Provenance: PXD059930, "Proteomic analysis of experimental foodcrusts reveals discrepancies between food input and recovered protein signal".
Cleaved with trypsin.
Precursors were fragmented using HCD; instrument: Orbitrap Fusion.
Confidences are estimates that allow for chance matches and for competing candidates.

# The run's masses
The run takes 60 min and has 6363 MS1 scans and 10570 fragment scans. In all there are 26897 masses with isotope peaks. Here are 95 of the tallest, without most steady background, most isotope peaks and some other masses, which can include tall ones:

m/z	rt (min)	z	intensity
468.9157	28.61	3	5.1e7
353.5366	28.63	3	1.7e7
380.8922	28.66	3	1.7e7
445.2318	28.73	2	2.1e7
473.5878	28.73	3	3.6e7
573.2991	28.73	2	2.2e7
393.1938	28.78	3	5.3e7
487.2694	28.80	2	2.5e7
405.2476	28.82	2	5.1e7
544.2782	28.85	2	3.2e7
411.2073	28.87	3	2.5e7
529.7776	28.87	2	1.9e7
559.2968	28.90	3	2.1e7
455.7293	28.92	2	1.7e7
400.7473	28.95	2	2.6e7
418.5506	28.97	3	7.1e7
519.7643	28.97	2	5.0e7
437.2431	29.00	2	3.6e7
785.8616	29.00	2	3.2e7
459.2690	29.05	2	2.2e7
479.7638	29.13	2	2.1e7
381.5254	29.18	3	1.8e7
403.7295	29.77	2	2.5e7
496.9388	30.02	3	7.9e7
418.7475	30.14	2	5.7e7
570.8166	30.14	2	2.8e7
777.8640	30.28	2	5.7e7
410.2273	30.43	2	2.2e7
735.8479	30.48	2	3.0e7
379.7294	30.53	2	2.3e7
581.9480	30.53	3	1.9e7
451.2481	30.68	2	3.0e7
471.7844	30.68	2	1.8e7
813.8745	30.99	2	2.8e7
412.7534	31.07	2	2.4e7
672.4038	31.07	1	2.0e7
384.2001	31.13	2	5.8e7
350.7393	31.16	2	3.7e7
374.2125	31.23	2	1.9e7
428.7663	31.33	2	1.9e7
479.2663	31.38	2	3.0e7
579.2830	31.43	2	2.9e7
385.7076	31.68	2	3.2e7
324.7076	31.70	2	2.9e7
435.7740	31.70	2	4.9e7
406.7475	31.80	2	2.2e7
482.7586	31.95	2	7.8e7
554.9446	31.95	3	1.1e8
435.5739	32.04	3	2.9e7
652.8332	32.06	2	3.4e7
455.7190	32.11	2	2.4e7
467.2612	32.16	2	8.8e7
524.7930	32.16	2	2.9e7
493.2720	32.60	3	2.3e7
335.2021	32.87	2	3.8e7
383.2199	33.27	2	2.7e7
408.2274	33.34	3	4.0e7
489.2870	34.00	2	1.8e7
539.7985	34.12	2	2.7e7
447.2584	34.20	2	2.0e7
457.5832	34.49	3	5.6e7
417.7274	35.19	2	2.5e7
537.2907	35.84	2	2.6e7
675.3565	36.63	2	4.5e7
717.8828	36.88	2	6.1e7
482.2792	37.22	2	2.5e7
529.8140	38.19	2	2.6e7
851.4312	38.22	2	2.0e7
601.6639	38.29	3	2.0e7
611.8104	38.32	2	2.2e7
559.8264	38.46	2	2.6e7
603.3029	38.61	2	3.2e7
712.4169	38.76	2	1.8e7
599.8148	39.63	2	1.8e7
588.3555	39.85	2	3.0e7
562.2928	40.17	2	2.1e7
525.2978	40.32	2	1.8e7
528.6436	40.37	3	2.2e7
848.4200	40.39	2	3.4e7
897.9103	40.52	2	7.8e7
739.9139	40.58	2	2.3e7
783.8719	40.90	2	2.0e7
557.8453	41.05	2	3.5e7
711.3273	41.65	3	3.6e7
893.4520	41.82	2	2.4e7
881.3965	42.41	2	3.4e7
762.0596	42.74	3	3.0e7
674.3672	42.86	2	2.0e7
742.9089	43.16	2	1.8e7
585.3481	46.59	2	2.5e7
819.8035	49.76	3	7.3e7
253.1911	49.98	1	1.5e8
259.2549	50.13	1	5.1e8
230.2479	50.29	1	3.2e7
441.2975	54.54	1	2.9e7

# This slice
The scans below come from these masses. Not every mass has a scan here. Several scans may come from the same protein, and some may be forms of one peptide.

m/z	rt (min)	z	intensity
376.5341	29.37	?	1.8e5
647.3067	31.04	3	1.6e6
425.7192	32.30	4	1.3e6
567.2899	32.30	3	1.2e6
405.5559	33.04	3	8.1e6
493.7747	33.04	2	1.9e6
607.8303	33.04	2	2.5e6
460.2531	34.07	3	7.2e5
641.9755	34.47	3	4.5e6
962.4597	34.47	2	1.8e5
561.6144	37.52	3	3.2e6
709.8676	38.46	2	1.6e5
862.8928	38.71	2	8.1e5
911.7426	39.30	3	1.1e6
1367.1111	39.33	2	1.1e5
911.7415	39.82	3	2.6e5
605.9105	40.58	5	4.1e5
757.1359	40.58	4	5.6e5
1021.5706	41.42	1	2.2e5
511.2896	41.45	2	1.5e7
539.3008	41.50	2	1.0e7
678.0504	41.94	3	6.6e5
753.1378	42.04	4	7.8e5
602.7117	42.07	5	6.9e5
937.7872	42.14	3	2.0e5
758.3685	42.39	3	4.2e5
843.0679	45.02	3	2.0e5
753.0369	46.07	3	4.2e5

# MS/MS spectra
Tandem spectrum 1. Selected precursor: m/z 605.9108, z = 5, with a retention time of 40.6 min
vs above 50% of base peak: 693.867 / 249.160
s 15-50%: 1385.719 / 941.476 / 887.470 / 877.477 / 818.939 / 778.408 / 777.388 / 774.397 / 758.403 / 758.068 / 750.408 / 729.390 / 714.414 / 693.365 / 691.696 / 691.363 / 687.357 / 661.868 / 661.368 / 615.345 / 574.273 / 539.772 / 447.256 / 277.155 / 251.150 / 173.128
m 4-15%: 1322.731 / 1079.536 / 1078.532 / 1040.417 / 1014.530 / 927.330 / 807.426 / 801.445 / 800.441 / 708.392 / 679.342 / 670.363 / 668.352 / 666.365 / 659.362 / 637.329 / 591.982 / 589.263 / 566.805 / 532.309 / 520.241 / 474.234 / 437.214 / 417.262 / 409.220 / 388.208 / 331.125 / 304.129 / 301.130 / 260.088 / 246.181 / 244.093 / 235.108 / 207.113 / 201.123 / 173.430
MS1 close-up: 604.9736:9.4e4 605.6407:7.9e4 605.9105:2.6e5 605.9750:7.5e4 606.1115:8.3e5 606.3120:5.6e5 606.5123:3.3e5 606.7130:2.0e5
Shortlist:
  YLAGDSFSLADLHHLPPLHYVM[Oxidation]GTQVK (high, 90%)
From: glutathione transferase (BVRB_8g201810, A0A0J8E0F9)
Fragment annotation: 244.093 [AGD internal], 246.181 [y2], 249.160 [a2], 260.088 [GDS internal], 277.155 [b2], 331.125 [AGDS internal], 388.208 [LHH internal], 437.214 [ADLH internal], 520.241 [b5], 532.309 [y5], 539.772 [y9 2+], 589.263 [b6-H2O], 615.345 [y6-CH4SO], 661.368 [y12-CH4SO 2+], 661.868 [y12-CH4SO 2+ isotope], 679.342 [y6], 691.363 [y18 3+], 691.696 [y18 3+ isotope], 693.365 [y12 2+], 693.867 [y12 2+ isotope], 714.414 [y7-CH4SO], 758.068 [y20 3+], 758.403 [y20 3+ isotope], 778.408 [y7], 877.477 [y8-CH4SO], 941.476 [y8], 1014.530 [y9-CH4SO], 1078.532 [y9], 1079.536 [y9 isotope], 1385.719 [y12]

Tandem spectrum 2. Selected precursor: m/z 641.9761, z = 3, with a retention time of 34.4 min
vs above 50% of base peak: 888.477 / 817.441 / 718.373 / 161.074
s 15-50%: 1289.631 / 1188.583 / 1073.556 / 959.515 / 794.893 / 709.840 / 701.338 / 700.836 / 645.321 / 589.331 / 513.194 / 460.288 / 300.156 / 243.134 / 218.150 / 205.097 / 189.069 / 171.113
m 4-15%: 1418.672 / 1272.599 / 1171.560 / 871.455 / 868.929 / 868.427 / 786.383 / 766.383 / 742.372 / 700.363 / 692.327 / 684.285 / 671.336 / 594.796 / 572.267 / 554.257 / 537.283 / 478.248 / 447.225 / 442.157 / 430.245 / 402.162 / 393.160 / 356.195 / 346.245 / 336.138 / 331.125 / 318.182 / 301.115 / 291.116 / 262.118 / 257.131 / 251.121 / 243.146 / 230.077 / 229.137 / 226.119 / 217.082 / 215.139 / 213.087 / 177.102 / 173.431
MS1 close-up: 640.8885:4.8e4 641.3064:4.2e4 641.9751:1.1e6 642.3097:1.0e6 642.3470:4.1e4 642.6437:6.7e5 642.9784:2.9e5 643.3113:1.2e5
Shortlist:
  GMFGLETDNAAVEENKAK (very high, 99%)
From: glutathione transferase (BVRB_8g201810, A0A0J8E0F9)
Fragment annotation: 161.074 [a2], 171.113 [GL internal], 177.102 [FG-CO internal], 189.069 [b2], 205.097 [FG internal], 215.139 [LE-CO internal], 217.082 [TD internal], 218.150 [y2], 230.077 [DN internal], 243.134 [LE internal], 243.146 [NK internal], 300.156 [GLE internal], 301.115 [DNA internal], 318.182 [FGL internal], 331.125 [TDN internal], 336.138 [b3], 346.245 [y3], 356.195 [NAAV internal], 393.160 [b4], 402.162 [TDNA internal], 447.225 [FGLE internal], 460.288 [y4], 537.283 [y10 2+], 589.331 [y5], 594.796 [y11 2+], 645.321 [y12 2+], 700.363 [y6-H2O], 700.836 [y13-H2O 2+], 701.338 [y13-H2O 2+ isotope], 709.840 [y13 2+], 718.373 [y6], 766.383 [y14 2+], 786.383 [y15-NH3 2+], 794.893 [y15 2+], 817.441 [y7], 868.427 [y16 2+], 868.929 [y16 2+ isotope], 871.455 [y8-NH3], 888.477 [y8], 959.515 [y9], 1073.556 [y10], 1171.560 [y11-NH3], 1188.583 [y11], 1272.599 [y12-NH3], 1289.631 [y12], 1418.672 [y13]

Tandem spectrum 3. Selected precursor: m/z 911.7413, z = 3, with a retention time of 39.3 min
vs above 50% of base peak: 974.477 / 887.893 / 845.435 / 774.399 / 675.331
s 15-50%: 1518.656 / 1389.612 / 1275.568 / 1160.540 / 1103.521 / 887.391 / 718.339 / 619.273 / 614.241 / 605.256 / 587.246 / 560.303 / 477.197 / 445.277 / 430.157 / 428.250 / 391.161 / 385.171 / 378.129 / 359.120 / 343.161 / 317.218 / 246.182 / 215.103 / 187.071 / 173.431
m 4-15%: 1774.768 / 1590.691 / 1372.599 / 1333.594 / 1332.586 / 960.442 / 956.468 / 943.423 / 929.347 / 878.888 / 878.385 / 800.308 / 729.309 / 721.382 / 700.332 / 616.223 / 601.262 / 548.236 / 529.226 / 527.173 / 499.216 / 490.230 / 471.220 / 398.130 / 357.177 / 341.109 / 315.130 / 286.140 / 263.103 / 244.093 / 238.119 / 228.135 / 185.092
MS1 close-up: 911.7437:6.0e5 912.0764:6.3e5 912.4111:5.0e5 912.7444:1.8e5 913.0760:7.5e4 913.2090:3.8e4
Shortlist:
  GAVDFDIGANPSAEGGDGEEAVDDQAVK (very high, 99%)
From: TCTP domain-containing protein (BVRB_4g075860, A0A0J8CL67)
Fragment annotation: 185.092 [PS internal], 187.071 [EG internal], 215.103 [VD internal], 228.135 [b3], 244.093 [DQ internal], 246.182 [y2], 263.103 [DF internal], 286.140 [AVD internal], 315.130 [DQA internal], 317.218 [y3], 343.161 [b4], 357.177 [DIGA internal], 359.120 [DDQ internal], 378.129 [DFD internal], 385.171 [PSAE internal], 428.250 [y4-NH3], 430.157 [DDQA internal], 445.277 [y4], 477.197 [VDFD internal], 490.230 [b5], 499.216 [PSAEGG internal], 560.303 [y5], 587.246 [b6-H2O], 605.256 [b6], 675.331 [y6], 700.332 [b7-H2O], 718.339 [b7], 774.399 [y7], 845.435 [y8], 878.385 [y18-H2O 2+], 878.888 [y18-H2O 2+ isotope], 887.391 [y18 2+], 887.893 [y18 2+ isotope], 943.423 [b10-NH3], 956.468 [y9-H2O], 960.442 [b10], 974.477 [y9], 1103.521 [y10], 1160.540 [y11], 1275.568 [y12], 1332.586 [y13], 1333.594 [y13 isotope], 1389.612 [y14], 1518.656 [y15]

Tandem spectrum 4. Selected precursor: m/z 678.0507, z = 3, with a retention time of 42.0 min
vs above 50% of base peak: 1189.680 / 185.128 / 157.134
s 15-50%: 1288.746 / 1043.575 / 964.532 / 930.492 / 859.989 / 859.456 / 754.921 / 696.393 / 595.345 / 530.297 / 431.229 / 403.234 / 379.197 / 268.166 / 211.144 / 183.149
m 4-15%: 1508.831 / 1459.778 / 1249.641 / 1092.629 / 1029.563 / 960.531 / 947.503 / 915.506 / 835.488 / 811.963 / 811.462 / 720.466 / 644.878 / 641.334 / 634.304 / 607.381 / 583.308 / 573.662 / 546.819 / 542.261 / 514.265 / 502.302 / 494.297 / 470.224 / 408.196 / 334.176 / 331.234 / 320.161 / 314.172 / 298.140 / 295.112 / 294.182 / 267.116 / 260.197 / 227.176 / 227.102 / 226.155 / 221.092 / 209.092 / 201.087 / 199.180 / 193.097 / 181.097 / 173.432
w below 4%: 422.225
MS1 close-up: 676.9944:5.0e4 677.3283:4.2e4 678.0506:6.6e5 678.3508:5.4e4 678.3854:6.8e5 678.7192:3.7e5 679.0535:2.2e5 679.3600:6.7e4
Shortlist:
  ALEPLHGLPLM[Oxidation]KQLQTAR (very low, 30%)
From: DNA-3-methyladenine glycosylase (LOC106607370, A0A1S3S5Z5, Salmo salar), if the peptide is right
Fragment annotation: 157.134 [a2], 185.128 [b2], 268.166 [GLP internal], 314.172 [b3], 573.662 [y15 3+], 754.921 [y13 2+], 811.462 [y14 2+], 811.963 [y14 2+ isotope], 859.989 [y15 2+], 915.506 [y16-H2O 2+], 1508.831 [y13]

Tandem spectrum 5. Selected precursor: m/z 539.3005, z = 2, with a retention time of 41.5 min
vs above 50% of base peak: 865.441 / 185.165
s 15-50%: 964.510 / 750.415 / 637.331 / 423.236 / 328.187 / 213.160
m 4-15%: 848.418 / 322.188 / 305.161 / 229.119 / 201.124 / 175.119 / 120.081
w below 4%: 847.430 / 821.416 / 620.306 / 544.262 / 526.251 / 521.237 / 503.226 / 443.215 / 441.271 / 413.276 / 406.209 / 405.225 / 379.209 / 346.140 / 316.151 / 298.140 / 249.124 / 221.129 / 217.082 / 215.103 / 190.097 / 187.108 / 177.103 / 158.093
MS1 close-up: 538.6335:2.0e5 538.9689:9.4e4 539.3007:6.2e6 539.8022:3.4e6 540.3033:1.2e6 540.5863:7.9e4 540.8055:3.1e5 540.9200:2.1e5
Shortlist:
  IVDIVDTFR (very high, 99%)
From: TCTP domain-containing protein (BVRB_4g075860, A0A0J8CL67)
Fragment annotation: 120.081 [immonium F], 158.093 [y1-NH3], 175.119 [y1], 185.165 [a2], 187.108 [VD-CO internal], 201.124 [DI-CO internal], 213.160 [b2], 215.103 [VD internal], 217.082 [DT internal], 221.129 [TF-CO internal], 229.119 [DI internal], 249.124 [TF internal], 298.140 [VDT-H2O internal], 305.161 [y2-NH3], 316.151 [VDT internal], 322.188 [y2], 328.187 [b3], 405.225 [y3-H2O], 406.209 [y3-NH3], 413.276 [a4], 423.236 [y3], 441.271 [b4], 443.215 [DIVD internal], 521.237 [y4-NH3], 620.306 [y5-NH3], 637.331 [y5], 750.415 [y6], 847.430 [y7-H2O], 848.418 [y7-NH3], 865.441 [y7], 964.510 [y8]

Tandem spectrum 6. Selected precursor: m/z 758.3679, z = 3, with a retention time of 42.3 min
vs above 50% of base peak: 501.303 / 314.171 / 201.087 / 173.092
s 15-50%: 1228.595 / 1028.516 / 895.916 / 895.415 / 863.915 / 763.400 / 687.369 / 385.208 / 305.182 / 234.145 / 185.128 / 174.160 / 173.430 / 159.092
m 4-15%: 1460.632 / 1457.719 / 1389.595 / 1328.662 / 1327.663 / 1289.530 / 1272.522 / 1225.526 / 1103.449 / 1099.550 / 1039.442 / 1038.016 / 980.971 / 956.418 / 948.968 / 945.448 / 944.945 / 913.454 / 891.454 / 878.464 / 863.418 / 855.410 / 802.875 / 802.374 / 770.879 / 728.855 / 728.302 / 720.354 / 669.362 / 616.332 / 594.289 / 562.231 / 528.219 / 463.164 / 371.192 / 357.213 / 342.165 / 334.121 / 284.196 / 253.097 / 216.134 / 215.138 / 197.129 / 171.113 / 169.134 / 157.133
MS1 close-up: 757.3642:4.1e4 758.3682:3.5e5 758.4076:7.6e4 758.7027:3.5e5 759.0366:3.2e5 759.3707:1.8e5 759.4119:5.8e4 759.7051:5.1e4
Shortlist:
  AELAVWM[Oxidation]EVEAHQFDPVASK (very high, 99%)
From: glutathione transferase (BVRB_8g201810, A0A0J8E0F9)
Fragment annotation: 157.133 [LA-CO internal], 159.092 [immonium W], 169.134 [PV-CO internal], 171.113 [AV internal], 173.092 [a2], 185.128 [LA internal], 197.129 [PV internal], 201.087 [b2], 216.134 [y2-H2O], 234.145 [y2], 284.196 [LAV internal], 305.182 [y3], 314.171 [b3], 334.121 [WM[Oxidation] internal], 357.213 [a4], 385.208 [b4], 463.164 [WM[Oxidation]E internal], 501.303 [y5], 528.219 [HQFD internal], 562.231 [VWM[Oxidation]E internal], 616.332 [y6], 728.855 [y13 2+], 763.400 [y7], 802.374 [y14 2+], 802.875 [y14 2+ isotope], 863.418 [y15-CH4SO 2+], 891.454 [y8], 895.415 [y15 2+], 944.945 [y16 2+], 945.448 [y16 2+ isotope], 1028.516 [y9], 1099.550 [y10], 1228.595 [y11], 1327.663 [y12], 1328.662 [y12 isotope]

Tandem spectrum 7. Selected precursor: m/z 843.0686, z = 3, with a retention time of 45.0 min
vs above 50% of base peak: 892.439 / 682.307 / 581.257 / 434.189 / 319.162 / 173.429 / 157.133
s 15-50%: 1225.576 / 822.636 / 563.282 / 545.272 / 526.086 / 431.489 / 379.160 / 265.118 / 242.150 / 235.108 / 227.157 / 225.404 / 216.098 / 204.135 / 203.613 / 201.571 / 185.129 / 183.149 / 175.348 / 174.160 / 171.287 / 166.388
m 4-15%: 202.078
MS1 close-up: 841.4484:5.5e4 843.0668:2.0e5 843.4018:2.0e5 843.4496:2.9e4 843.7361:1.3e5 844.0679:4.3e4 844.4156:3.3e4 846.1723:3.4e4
Shortlist:
  AISQYIAYTYESSGTPLTFN[Deamidated]DGK (high, 90%)
From: glutathione transferase (BVRB_8g201810, A0A0J8E0F9)
Fragment annotation: 157.133 [a2], 185.129 [b2], 204.135 [y2], 216.098 [SQ internal], 235.108 [AY internal], 265.118 [YT internal], 319.162 [y3], 379.160 [SQY internal], 434.189 [y4], 545.272 [b5-H2O], 563.282 [b5], 581.257 [y5], 682.307 [y6], 892.439 [y8]

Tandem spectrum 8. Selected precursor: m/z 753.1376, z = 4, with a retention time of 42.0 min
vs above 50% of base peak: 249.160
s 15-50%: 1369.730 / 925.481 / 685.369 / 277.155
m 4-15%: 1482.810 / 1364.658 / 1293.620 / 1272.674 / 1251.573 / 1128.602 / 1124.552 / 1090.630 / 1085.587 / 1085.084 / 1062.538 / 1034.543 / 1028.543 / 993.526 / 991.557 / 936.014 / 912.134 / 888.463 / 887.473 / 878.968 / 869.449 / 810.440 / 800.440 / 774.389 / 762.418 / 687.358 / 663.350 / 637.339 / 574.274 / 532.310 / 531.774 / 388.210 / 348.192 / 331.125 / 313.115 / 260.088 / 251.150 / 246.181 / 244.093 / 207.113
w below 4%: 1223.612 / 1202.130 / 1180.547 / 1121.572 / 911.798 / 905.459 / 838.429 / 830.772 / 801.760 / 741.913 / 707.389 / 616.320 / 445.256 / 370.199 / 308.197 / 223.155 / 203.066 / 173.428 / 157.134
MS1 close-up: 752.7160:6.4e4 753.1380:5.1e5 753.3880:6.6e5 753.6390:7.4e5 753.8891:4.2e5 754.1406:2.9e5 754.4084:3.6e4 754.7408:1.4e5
Against scan 1, the neutral mass is about 16.00 Da lighter. Recurring here: scan 1's b2, y2 and y5. Shifted by that mass, divided by the ion's charge: that scan's y6 to 663.350, y7 to 762.418, y8 to 925.481, y9 to 1062.538, y9 2+ to 531.774.
Shortlist:
  YLAGDSFSLADLHHLPPLHYVMGTQVK (very high, 99%)
From: glutathione transferase (BVRB_8g201810, A0A0J8E0F9)
Fragment annotation: 203.066 [DS internal], 223.155 [LH-CO internal], 244.093 [AGD internal], 246.181 [y2], 249.160 [a2], 251.150 [LH internal], 260.088 [GDS internal], 277.155 [b2], 308.197 [LPP internal], 331.125 [AGDS internal], 348.192 [b3], 388.210 [LHH internal], 445.256 [HLPP internal], 531.774 [y9 2+], 532.310 [y5], 663.350 [y6], 685.369 [y12 2+], 707.389 [PPLHYV internal], 741.913 [y13 2+], 762.418 [y7], 801.760 [y21 3+], 810.440 [y14 2+], 830.772 [y22 3+], 878.968 [y15 2+], 911.798 [y25 3+], 912.134 [y25 3+ isotope], 925.481 [y8], 1028.543 [y18 2+], 1062.538 [y9], 1085.084 [y19 2+], 1085.587 [y19 2+ isotope], 1128.602 [y20 2+], 1202.130 [y21 2+], 1272.674 [y11], 1369.730 [y12], 1482.810 [y13]

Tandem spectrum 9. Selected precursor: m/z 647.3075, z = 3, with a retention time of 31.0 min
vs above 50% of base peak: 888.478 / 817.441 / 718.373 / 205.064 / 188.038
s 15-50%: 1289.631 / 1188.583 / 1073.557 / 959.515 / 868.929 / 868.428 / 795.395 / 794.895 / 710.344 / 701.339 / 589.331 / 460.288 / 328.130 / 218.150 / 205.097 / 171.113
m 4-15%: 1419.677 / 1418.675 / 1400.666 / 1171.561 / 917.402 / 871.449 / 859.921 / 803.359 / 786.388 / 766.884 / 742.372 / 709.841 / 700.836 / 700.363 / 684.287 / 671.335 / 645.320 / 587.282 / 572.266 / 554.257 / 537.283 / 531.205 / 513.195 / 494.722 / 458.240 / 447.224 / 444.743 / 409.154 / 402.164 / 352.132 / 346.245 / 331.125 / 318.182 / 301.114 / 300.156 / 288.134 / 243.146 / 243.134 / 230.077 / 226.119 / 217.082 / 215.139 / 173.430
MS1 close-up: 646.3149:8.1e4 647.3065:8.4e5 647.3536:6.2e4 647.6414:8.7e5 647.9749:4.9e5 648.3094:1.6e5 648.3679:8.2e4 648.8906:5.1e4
Relative to scan 2, the neutral mass is about 15.99 Da heavier. The peaks in common include that scan's y10 2+, y11, y12, y12 2+, y13, y13 2+, y15 2+ and y16 2+. Shifted by that mass: scan 2's b2 to 205.064, b3 to 352.132, b4 to 409.154.
Shortlist:
  GM[Oxidation]FGLETDNAAVEENKAK (very high, 99%)
From: glutathione transferase (BVRB_8g201810, A0A0J8E0F9)
Fragment annotation: 171.113 [GL internal], 205.064 [b2], 205.097 [FG internal], 215.139 [LE-CO internal], 217.082 [TD internal], 218.150 [y2], 230.077 [DN internal], 243.134 [LE internal], 243.146 [NK internal], 288.134 [b3-CH4SO], 300.156 [GLE internal], 301.114 [DNA internal], 318.182 [FGL internal], 331.125 [TDN internal], 346.245 [y3], 352.132 [b3], 402.164 [TDNA internal], 409.154 [b4], 444.743 [y8 2+], 447.224 [FGLE internal], 458.240 [b5-CH4SO], 460.288 [y4], 537.283 [y10 2+], 587.282 [b6-CH4SO], 589.331 [y5], 645.320 [y12 2+], 700.363 [y6-H2O], 700.836 [y13-H2O 2+], 701.339 [y13-H2O 2+ isotope], 709.841 [y13 2+], 718.373 [y6], 786.388 [y15-NH3 2+], 794.895 [y15 2+], 795.395 [y15 2+ isotope], 803.359 [b8-CH4SO], 817.441 [y7], 859.921 [y16-NH3 2+], 868.428 [y16 2+], 868.929 [y16 2+ isotope], 871.449 [y8-NH3], 888.478 [y8], 917.402 [b9-CH4SO], 959.515 [y9], 1073.557 [y10], 1171.561 [y11-NH3], 1188.583 [y11], 1289.631 [y12], 1400.666 [y13-H2O], 1418.675 [y13], 1419.677 [y13 isotope]

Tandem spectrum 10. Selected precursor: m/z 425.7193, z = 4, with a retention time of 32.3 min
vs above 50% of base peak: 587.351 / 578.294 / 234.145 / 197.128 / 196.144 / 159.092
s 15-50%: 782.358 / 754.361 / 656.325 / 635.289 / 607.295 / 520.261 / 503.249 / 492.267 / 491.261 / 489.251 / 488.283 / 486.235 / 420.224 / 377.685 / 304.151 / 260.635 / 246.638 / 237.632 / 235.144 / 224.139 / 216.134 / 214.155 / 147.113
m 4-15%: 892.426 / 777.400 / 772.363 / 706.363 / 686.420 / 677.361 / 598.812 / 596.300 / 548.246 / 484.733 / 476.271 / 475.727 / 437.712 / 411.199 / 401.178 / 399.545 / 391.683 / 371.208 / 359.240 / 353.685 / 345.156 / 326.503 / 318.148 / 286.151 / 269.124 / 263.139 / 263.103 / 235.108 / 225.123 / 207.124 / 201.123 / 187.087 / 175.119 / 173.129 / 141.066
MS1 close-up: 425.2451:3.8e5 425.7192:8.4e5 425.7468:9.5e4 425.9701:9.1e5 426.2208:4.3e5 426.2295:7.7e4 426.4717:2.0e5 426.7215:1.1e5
Shortlist:
  QLFDERPHVSAWSK (very high, 99%)
From: glutathione transferase (BVRB_8g201810, A0A0J8E0F9)
Fragment annotation: 147.113 [y1], 159.092 [immonium W], 214.155 [a2], 216.134 [y2-H2O], 224.139 [b2-H2O], 225.123 [b2-NH3], 234.145 [y2], 345.156 [SAW internal], 371.208 [b3-H2O], 399.545 [y10 3+], 401.178 [DER internal], 420.224 [y3], 486.235 [b4-H2O], 491.261 [y4], 503.249 [b8-H2O 2+], 520.261 [ERPH internal], 548.246 [FDER internal], 578.294 [y5], 596.300 [b10-H2O 2+], 598.812 [y10 2+], 656.325 [y11 2+], 677.361 [y6], 772.363 [b6-NH3], 777.400 [y13-H2O 2+]

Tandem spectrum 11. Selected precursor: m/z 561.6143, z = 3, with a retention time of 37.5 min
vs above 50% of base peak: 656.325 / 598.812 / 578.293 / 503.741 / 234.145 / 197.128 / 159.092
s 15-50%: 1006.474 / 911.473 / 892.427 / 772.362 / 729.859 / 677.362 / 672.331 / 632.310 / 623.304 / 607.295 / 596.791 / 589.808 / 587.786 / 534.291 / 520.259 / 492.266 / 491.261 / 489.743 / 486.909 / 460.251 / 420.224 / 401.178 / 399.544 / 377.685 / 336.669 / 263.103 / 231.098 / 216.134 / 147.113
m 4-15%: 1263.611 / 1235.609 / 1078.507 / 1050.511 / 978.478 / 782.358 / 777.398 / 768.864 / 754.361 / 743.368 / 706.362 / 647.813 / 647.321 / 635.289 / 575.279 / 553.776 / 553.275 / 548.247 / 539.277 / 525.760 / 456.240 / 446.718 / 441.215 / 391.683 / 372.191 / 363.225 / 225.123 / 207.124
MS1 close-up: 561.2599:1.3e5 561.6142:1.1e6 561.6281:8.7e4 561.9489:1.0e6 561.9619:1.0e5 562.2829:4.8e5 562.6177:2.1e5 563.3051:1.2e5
Relative to scan 10, this peptide measures about 17.03 Da lighter. The peaks in common include scan 10's y1, y2, y3, y4, y5, y6, y10 2+ and y11 2+.
Shortlist:
  [Gln->pyro-Glu]-QLFDERPHVSAWSK (very high, 99%)
From: glutathione transferase (BVRB_8g201810, A0A0J8E0F9)
Fragment annotation: 147.113 [y1], 159.092 [immonium W], 197.128 [a2], 216.134 [y2-H2O], 225.123 [b2], 234.145 [y2], 263.103 [FD internal], 372.191 [b3], 401.178 [DER internal], 420.224 [y3], 456.240 [y8 2+], 486.909 [y12 3+], 491.261 [y4], 503.741 [b8 2+], 520.259 [ERPH internal], 534.291 [y9 2+], 548.247 [FDER internal], 553.275 [b9 2+], 553.776 [b9 2+ isotope], 578.293 [y5], 587.786 [b10-H2O 2+], 589.808 [y10-H2O 2+], 596.791 [b10 2+], 598.812 [y10 2+], 623.304 [b11-H2O 2+], 632.310 [b11 2+], 647.321 [y11-H2O 2+], 647.813 [y11-NH3 2+], 656.325 [y11 2+], 677.362 [y6], 729.859 [y12 2+], 768.864 [b13 2+], 772.362 [b6], 777.398 [y13-H2O 2+], 911.473 [y8], 978.478 [a8], 1006.474 [b8], 1235.609 [a11], 1263.611 [b11]

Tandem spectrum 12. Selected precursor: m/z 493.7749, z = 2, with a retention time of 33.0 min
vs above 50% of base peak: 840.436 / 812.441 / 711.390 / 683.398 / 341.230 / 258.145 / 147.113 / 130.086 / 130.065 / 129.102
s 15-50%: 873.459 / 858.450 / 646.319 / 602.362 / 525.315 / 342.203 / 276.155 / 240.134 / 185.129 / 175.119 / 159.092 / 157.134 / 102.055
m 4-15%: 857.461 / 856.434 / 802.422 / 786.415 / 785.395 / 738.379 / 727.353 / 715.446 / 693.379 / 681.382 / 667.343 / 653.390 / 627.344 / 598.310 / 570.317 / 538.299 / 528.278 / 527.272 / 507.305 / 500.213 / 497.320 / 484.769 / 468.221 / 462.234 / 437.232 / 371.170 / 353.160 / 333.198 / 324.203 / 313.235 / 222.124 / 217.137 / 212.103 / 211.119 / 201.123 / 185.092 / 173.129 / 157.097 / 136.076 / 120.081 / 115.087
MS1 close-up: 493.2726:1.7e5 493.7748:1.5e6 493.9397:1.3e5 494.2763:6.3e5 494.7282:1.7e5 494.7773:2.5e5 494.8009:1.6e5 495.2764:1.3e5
Shortlist:
  LARPSWEK (very high, 99%)
From: glutathione transferase (BVRB_8g201810, A0A0J8E0F9)
Fragment annotation: 102.055 [immonium E], 129.102 [y1-H2O], 130.086 [y1-NH3], 147.113 [y1], 157.097 [PS-CO internal], 157.134 [a2], 159.092 [immonium W], 185.092 [PS internal], 185.129 [b2], 258.145 [y2-H2O], 276.155 [y2], 313.235 [a3], 324.203 [b3-NH3], 341.230 [b3], 353.160 [PSW-H2O internal], 371.170 [PSW internal], 437.232 [y7 2+], 462.234 [y3], 484.769 [precursor-H2O 2+], 497.320 [a5], 500.213 [PSWE internal], 507.305 [b5-H2O], 525.315 [b5], 527.272 [RPSW internal], 646.319 [y5], 683.398 [a6], 693.379 [b6-H2O], 711.390 [b6], 785.395 [y6-NH3], 802.422 [y6], 812.441 [a7], 840.436 [b7], 856.434 [y7-NH3], 873.459 [y7]

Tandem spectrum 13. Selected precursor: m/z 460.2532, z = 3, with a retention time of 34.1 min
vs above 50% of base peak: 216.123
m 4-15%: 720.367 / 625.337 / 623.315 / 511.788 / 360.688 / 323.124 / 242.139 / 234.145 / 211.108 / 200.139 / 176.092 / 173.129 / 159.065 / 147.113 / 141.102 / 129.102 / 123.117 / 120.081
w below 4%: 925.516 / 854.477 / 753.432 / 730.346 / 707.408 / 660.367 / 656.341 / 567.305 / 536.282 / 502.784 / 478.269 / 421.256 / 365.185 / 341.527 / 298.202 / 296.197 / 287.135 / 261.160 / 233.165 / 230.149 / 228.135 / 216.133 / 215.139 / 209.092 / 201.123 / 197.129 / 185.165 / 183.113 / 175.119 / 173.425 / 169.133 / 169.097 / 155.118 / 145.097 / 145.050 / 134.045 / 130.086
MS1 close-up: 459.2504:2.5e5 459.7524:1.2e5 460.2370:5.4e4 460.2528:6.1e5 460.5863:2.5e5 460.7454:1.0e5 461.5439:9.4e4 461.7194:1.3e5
Shortlist:
  NIEPATKFLMSK (very high, 99%)
From: TCTP domain-containing protein (BVRB_4g075860, A0A0J8CL67)
Fragment annotation: 120.081 [immonium F], 129.102 [y1-H2O], 130.086 [y1-NH3], 147.113 [y1], 200.139 [a2], 211.108 [b2-NH3], 216.133 [y2-H2O], 228.135 [b2], 234.145 [y2], 341.527 [y9 3+], 365.185 [y3], 478.269 [y4], 502.784 [y9-H2O 2+], 511.788 [y9 2+], 567.305 [y10-H2O 2+], 625.337 [y5], 753.432 [y6], 854.477 [y7], 925.516 [y8]

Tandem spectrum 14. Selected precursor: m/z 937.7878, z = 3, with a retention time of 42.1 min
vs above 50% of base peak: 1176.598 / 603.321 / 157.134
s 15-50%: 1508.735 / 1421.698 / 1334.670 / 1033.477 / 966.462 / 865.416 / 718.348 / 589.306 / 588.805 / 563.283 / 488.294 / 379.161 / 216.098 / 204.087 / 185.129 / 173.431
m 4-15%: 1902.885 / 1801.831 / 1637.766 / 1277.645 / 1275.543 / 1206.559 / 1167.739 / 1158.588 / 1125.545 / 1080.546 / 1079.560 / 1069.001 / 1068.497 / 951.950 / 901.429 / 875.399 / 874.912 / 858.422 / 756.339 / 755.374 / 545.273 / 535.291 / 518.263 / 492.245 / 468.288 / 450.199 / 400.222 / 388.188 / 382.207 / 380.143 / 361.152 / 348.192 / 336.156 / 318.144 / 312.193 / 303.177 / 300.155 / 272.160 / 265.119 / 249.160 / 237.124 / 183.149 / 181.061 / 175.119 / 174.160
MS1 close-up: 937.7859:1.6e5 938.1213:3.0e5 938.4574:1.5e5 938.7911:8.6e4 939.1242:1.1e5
Against scan 7, the neutral mass is about 284.16 Da heavier. The peaks in common include that scan's b2 and b5. Shifted by that mass: scan 7's y2 to 488.294 (y4 here), y3 to 603.321 (y5 here), y4 to 718.348 (y6 here), y5 to 865.416 (y7 here), y6 to 966.462 (y8 here).
Shortlist:
  AISQYIAYTYESSGTPLTFN[Deamidated]DGKQR (very high, 99%)
From: glutathione transferase (BVRB_8g201810, A0A0J8E0F9)
Fragment annotation: 157.134 [a2], 175.119 [y1], 185.129 [b2], 216.098 [SQ internal], 237.124 [YT-CO internal], 265.119 [YT internal], 272.160 [b3], 303.177 [y2], 312.193 [TPL internal], 318.144 [AYT-H2O internal], 336.156 [AYT internal], 348.192 [YIA internal], 361.152 [SQY-H2O internal], 379.161 [SQY internal], 380.143 [YES internal], 382.207 [b4-H2O], 400.222 [b4], 488.294 [y4], 492.245 [ISQY internal], 535.291 [a5], 545.273 [b5-H2O], 563.283 [b5], 588.805 [y10 2+], 589.306 [y10 2+ isotope], 603.321 [y5], 718.348 [y6], 865.416 [y7], 966.462 [y8], 1068.497 [y19 2+], 1069.001 [y19 2+ isotope], 1158.588 [y10-H2O], 1176.598 [y10], 1277.645 [y11], 1334.670 [y12], 1421.698 [y13], 1508.735 [y14], 1637.766 [y15]

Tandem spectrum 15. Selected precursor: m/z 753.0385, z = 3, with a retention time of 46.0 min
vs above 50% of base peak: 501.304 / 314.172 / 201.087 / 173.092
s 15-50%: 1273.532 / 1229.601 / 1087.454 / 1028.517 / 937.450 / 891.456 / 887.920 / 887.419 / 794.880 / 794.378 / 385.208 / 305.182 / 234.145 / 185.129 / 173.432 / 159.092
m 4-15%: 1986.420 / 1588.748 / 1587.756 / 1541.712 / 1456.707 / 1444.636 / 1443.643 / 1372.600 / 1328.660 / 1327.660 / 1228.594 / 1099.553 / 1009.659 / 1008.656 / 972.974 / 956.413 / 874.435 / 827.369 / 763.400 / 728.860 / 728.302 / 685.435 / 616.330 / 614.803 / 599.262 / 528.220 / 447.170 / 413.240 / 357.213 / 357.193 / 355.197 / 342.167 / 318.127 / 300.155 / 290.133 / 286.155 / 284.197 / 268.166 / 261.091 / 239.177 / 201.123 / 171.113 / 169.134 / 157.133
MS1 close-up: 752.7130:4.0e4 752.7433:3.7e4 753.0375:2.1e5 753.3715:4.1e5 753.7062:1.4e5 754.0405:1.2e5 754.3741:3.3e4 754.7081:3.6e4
Compared with scan 6, this peptide measures about 15.99 Da lighter. The peaks in common include scan 6's y6, y7, y8, y9, y10, y11, y12 and y13 2+. Shifted by that mass, divided by the ion's charge: scan 6's y14 2+ to 794.378, y15 2+ to 887.419.
Shortlist:
  AELAVWMEVEAHQFDPVASK (very high, 99%)
From: glutathione transferase (BVRB_8g201810, A0A0J8E0F9)
Fragment annotation: 157.133 [LA-CO internal], 159.092 [immonium W], 171.113 [AV internal], 173.092 [a2], 185.129 [LA internal], 201.087 [b2], 234.145 [y2], 261.091 [ME internal], 268.166 [PVA internal], 284.197 [LAV internal], 286.155 [VW internal], 290.133 [WM-CO internal], 300.155 [y6-NH3 2+], 305.182 [y3], 314.172 [b3], 318.127 [WM internal], 355.197 [PVAS internal], 357.193 [AVW internal], 357.213 [a4], 385.208 [b4], 413.240 [ELAV internal], 447.170 [WME internal], 501.304 [y5], 528.220 [HQFD internal], 614.803 [y11 2+], 616.330 [y6], 728.860 [y13 2+], 763.400 [y7], 794.378 [y14 2+], 794.880 [y14 2+ isotope], 874.435 [y8-NH3], 887.419 [y15 2+], 891.456 [y8], 1028.517 [y9], 1099.553 [y10], 1228.594 [y11], 1229.601 [y11 isotope], 1327.660 [y12], 1328.660 [y12 isotope], 1456.707 [y13], 1587.756 [y14], 1588.748 [y14 isotope]

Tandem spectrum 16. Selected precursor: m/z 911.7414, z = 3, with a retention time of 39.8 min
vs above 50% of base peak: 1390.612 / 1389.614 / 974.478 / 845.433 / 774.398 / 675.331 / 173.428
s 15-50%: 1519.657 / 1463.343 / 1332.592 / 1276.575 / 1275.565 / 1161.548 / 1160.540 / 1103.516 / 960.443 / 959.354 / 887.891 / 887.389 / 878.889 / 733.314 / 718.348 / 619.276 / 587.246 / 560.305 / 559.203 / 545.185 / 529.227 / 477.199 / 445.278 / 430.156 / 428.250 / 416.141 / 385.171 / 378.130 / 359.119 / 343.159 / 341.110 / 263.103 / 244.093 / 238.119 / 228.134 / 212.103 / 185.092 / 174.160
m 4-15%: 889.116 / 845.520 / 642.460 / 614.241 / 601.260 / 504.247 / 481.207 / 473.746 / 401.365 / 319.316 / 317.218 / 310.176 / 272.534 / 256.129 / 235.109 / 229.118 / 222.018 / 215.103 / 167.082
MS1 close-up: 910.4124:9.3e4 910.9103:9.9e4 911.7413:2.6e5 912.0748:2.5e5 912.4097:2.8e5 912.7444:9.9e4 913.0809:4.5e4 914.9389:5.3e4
The same precursor as scan 3. Shared peaks include that scan's y8, y9, y10, y11, y12, y13, y14 and y18 2+.
Shortlist:
  GAVDFDIGANPSAEGGDGEEAVDDQAVK (very high, 99%)
From: TCTP domain-containing protein (BVRB_4g075860, A0A0J8CL67)
Fragment annotation: 167.082 [PS-H2O internal], 185.092 [PS internal], 212.103 [NP internal], 215.103 [VD internal], 228.134 [b3], 229.118 [DI internal], 235.109 [DF-CO internal], 238.119 [PSA-H2O internal], 244.093 [DQ internal], 256.129 [PSA internal], 263.103 [DF internal], 317.218 [y3], 343.159 [b4], 359.119 [DDQ internal], 378.130 [DFD internal], 385.171 [PSAE internal], 428.250 [y4-NH3], 430.156 [DDQA internal], 445.278 [y4], 477.199 [VDFD internal], 560.305 [y5], 587.246 [b6-H2O], 675.331 [y6], 718.348 [b7], 774.398 [y7], 845.433 [y8], 878.889 [y18-NH3 2+], 887.389 [y18 2+], 887.891 [y18 2+ isotope], 960.443 [b10], 974.478 [y9], 1103.516 [y10], 1160.540 [y11], 1161.548 [y11 isotope], 1275.565 [y12], 1276.575 [y12 isotope], 1332.592 [y13], 1389.614 [y14], 1390.612 [y14 isotope]

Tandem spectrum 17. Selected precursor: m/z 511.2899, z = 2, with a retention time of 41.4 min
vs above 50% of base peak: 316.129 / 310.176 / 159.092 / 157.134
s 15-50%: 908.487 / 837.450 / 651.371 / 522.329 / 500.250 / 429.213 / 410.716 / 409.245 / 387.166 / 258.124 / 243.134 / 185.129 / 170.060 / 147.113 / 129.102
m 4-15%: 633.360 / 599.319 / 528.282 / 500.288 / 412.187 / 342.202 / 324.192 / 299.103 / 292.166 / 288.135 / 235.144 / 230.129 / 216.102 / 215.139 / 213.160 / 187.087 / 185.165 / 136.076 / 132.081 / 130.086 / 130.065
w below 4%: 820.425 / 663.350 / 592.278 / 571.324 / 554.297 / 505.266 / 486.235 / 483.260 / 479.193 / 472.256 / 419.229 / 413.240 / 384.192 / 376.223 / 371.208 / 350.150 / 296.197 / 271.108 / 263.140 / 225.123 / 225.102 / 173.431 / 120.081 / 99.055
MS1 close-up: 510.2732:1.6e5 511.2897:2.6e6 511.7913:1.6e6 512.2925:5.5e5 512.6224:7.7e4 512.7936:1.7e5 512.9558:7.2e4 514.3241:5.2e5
Shortlist:
  LAWELVYK (very high, 99%)
From: glutathione transferase (BVRB_8g201810, A0A0J8E0F9)
Fragment annotation: 129.102 [y1-H2O], 130.086 [y1-NH3], 136.076 [immonium Y], 147.113 [y1], 157.134 [a2], 159.092 [immonium W], 185.129 [b2], 185.165 [LV-CO internal], 213.160 [LV internal], 215.139 [EL-CO internal], 225.123 [EL-H2O internal], 230.129 [AW-CO internal], 235.144 [VY-CO internal], 243.134 [EL internal], 258.124 [AW internal], 263.140 [VY internal], 288.135 [WE-CO internal], 292.166 [y2-H2O], 310.176 [y2], 316.129 [WE internal], 324.192 [ELV-H2O internal], 342.202 [ELV internal], 371.208 [b3], 376.223 [LVY internal], 387.166 [AWE internal], 409.245 [y3], 410.716 [y6-NH3 2+], 419.229 [y6 2+], 429.213 [WEL internal], 472.256 [a4], 500.250 [b4], 505.266 [ELVY internal], 522.329 [y4], 528.282 [WELV internal], 633.360 [y5-H2O], 651.371 [y5], 820.425 [y6-NH3], 837.450 [y6], 908.487 [y7]

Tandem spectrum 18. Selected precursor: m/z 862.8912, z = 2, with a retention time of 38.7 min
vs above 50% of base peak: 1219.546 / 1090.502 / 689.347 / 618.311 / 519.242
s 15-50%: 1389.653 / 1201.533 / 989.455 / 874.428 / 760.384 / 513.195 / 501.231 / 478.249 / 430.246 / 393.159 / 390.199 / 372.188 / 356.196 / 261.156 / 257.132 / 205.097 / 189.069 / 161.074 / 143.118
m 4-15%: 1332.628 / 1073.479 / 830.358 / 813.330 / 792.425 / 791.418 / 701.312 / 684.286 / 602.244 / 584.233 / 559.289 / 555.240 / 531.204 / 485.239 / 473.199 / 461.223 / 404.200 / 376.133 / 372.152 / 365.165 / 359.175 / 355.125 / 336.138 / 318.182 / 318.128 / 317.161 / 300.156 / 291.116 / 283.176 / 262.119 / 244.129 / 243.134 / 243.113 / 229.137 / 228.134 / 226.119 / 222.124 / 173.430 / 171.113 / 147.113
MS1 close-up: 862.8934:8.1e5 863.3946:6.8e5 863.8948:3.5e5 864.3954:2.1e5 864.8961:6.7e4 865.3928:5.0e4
Compared with scan 2, the neutral mass is about 199.14 Da lighter. Recurring here: that scan's b2, b3 and b4. Shifted by that mass: scan 2's y4 to 261.156 (y2 here), y5 to 390.199 (y3 here), y6 to 519.242 (y4 here), y7 to 618.311 (y5 here), y8 to 689.347 (y6 here).
Shortlist:
  GMFGLETDNAAVEENK (very high, 99%)
From: glutathione transferase (BVRB_8g201810, A0A0J8E0F9)
Fragment annotation: 143.118 [GL-CO internal], 147.113 [y1], 161.074 [a2], 171.113 [GL internal], 189.069 [b2], 205.097 [FG internal], 243.134 [LE internal], 244.129 [y2-NH3], 261.156 [y2], 300.156 [GLE internal], 318.128 [b3-H2O], 318.182 [FGL internal], 336.138 [b3], 356.196 [NAAV internal], 365.165 [a4], 372.152 [DNAA internal], 372.188 [y3-H2O], 390.199 [y3], 393.159 [b4], 501.231 [y4-H2O], 519.242 [y4], 618.311 [y5], 689.347 [y6], 760.384 [y7], 874.428 [y8], 989.455 [y9], 1073.479 [y10-NH3], 1090.502 [y10], 1201.533 [y11-H2O], 1219.546 [y11], 1332.628 [y12], 1389.653 [y13]

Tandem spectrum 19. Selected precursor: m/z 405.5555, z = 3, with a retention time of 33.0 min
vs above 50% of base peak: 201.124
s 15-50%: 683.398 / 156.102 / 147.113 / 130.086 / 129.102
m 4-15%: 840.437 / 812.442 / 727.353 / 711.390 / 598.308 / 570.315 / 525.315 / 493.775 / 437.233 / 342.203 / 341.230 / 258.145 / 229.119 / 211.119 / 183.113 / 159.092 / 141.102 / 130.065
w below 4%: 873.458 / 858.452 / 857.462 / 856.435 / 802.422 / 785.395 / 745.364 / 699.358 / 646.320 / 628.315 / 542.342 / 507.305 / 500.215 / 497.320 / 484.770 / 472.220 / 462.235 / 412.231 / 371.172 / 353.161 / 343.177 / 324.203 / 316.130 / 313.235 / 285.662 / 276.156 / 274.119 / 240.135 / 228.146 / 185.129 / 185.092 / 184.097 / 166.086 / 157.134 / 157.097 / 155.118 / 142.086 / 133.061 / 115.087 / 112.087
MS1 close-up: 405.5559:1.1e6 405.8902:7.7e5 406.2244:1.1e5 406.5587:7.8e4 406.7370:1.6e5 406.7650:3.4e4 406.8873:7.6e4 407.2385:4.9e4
Relative to scan 12, this peptide measures about 228.11 Da heavier. The two peak together, so the shorter may have broken off the longer in the ion source. Shared peaks include scan 12's y1, y2, y3, y5, y6, y7 and y7 2+.
Shortlist:
  DILARPSWEK (very high, 99%)
From: glutathione transferase (BVRB_8g201810, A0A0J8E0F9)
Fragment annotation: 112.087 [immonium R-NH3], 129.102 [y1-H2O], 130.086 [y1-NH3], 147.113 [y1], 157.097 [PS-CO internal], 157.134 [LA-CO internal], 159.092 [immonium W], 185.092 [PS internal], 185.129 [LA internal], 201.124 [a2], 228.146 [AR internal], 229.119 [b2], 258.145 [y2-H2O], 274.119 [SW internal], 276.156 [y2], 316.130 [WE internal], 341.230 [LAR internal], 342.203 [b3], 353.161 [PSW-H2O internal], 371.172 [PSW internal], 412.231 [ARPS internal], 437.233 [y7 2+], 462.235 [y3], 484.770 [y8-H2O 2+], 493.775 [y8 2+], 500.215 [PSWE internal], 628.315 [y5-H2O], 646.320 [y5], 785.395 [y6-NH3], 802.422 [y6], 856.435 [y7-NH3], 873.458 [y7]

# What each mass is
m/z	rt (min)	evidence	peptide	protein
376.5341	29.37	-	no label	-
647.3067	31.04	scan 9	GM[Oxidation]FGLETDNAAVEENKAK	glutathione transferase (A0A0J8E0F9)
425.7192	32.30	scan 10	QLFDERPHVSAWSK	glutathione transferase (A0A0J8E0F9)
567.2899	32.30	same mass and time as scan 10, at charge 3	QLFDERPHVSAWSK	glutathione transferase (A0A0J8E0F9)
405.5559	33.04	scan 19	DILARPSWEK	glutathione transferase (A0A0J8E0F9)
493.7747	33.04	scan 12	LARPSWEK	glutathione transferase (A0A0J8E0F9)
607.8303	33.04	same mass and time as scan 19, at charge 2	DILARPSWEK	glutathione transferase (A0A0J8E0F9)
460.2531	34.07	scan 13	NIEPATKFLMSK	TCTP domain-containing protein (A0A0J8CL67)
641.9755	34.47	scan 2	GMFGLETDNAAVEENKAK	glutathione transferase (A0A0J8E0F9)
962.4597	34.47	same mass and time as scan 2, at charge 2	GMFGLETDNAAVEENKAK	glutathione transferase (A0A0J8E0F9)
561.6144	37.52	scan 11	[Gln->pyro-Glu]-QLFDERPHVSAWSK	glutathione transferase (A0A0J8E0F9)
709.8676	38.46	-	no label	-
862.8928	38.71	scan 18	GMFGLETDNAAVEENK	glutathione transferase (A0A0J8E0F9)
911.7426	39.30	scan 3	GAVDFDIGANPSAEGGDGEEAVDDQAVK	TCTP domain-containing protein (A0A0J8CL67)
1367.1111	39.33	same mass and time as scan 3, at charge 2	GAVDFDIGANPSAEGGDGEEAVDDQAVK	TCTP domain-containing protein (A0A0J8CL67)
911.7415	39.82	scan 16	GAVDFDIGANPSAEGGDGEEAVDDQAVK	TCTP domain-containing protein (A0A0J8CL67)
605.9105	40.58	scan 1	YLAGDSFSLADLHHLPPLHYVM[Oxidation]GTQVK	glutathione transferase (A0A0J8E0F9)
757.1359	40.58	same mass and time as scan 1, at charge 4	YLAGDSFSLADLHHLPPLHYVM[Oxidation]GTQVK	glutathione transferase (A0A0J8E0F9)
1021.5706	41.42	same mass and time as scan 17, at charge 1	LAWELVYK	glutathione transferase (A0A0J8E0F9)
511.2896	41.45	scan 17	LAWELVYK	glutathione transferase (A0A0J8E0F9)
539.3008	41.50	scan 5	IVDIVDTFR	TCTP domain-containing protein (A0A0J8CL67)
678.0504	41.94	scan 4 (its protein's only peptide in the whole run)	ALEPLHGLPLM[Oxidation]KQLQTAR (only a guess)	DNA-3-methyladenine glycosylase (A0A1S3S5Z5), if the peptide is right (rests on one peptide)
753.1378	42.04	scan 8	YLAGDSFSLADLHHLPPLHYVMGTQVK	glutathione transferase (A0A0J8E0F9)
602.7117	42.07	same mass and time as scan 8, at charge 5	YLAGDSFSLADLHHLPPLHYVMGTQVK	glutathione transferase (A0A0J8E0F9)
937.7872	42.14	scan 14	AISQYIAYTYESSGTPLTFN[Deamidated]DGKQR	glutathione transferase (A0A0J8E0F9)
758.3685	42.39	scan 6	AELAVWM[Oxidation]EVEAHQFDPVASK	glutathione transferase (A0A0J8E0F9)
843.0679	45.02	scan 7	AISQYIAYTYESSGTPLTFN[Deamidated]DGK	glutathione transferase (A0A0J8E0F9)
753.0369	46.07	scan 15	AELAVWMEVEAHQFDPVASK	glutathione transferase (A0A0J8E0F9)

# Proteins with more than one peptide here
- Scans 1, 2, 6, 7, 8, 9, 10, 11, 12, 14, 15, 17, 18 and 19: 10 peptides of glutathione transferase (BVRB_8g201810, A0A0J8E0F9). These scans cover residues 69-139 and 156-206 of its 214 residues.
- Scans 3, 5, 13 and 16: 3 peptides of TCTP domain-containing protein (BVRB_4g075860, A0A0J8CL67). These scans cover residues 39-75 and 113-124 of its 168 residues.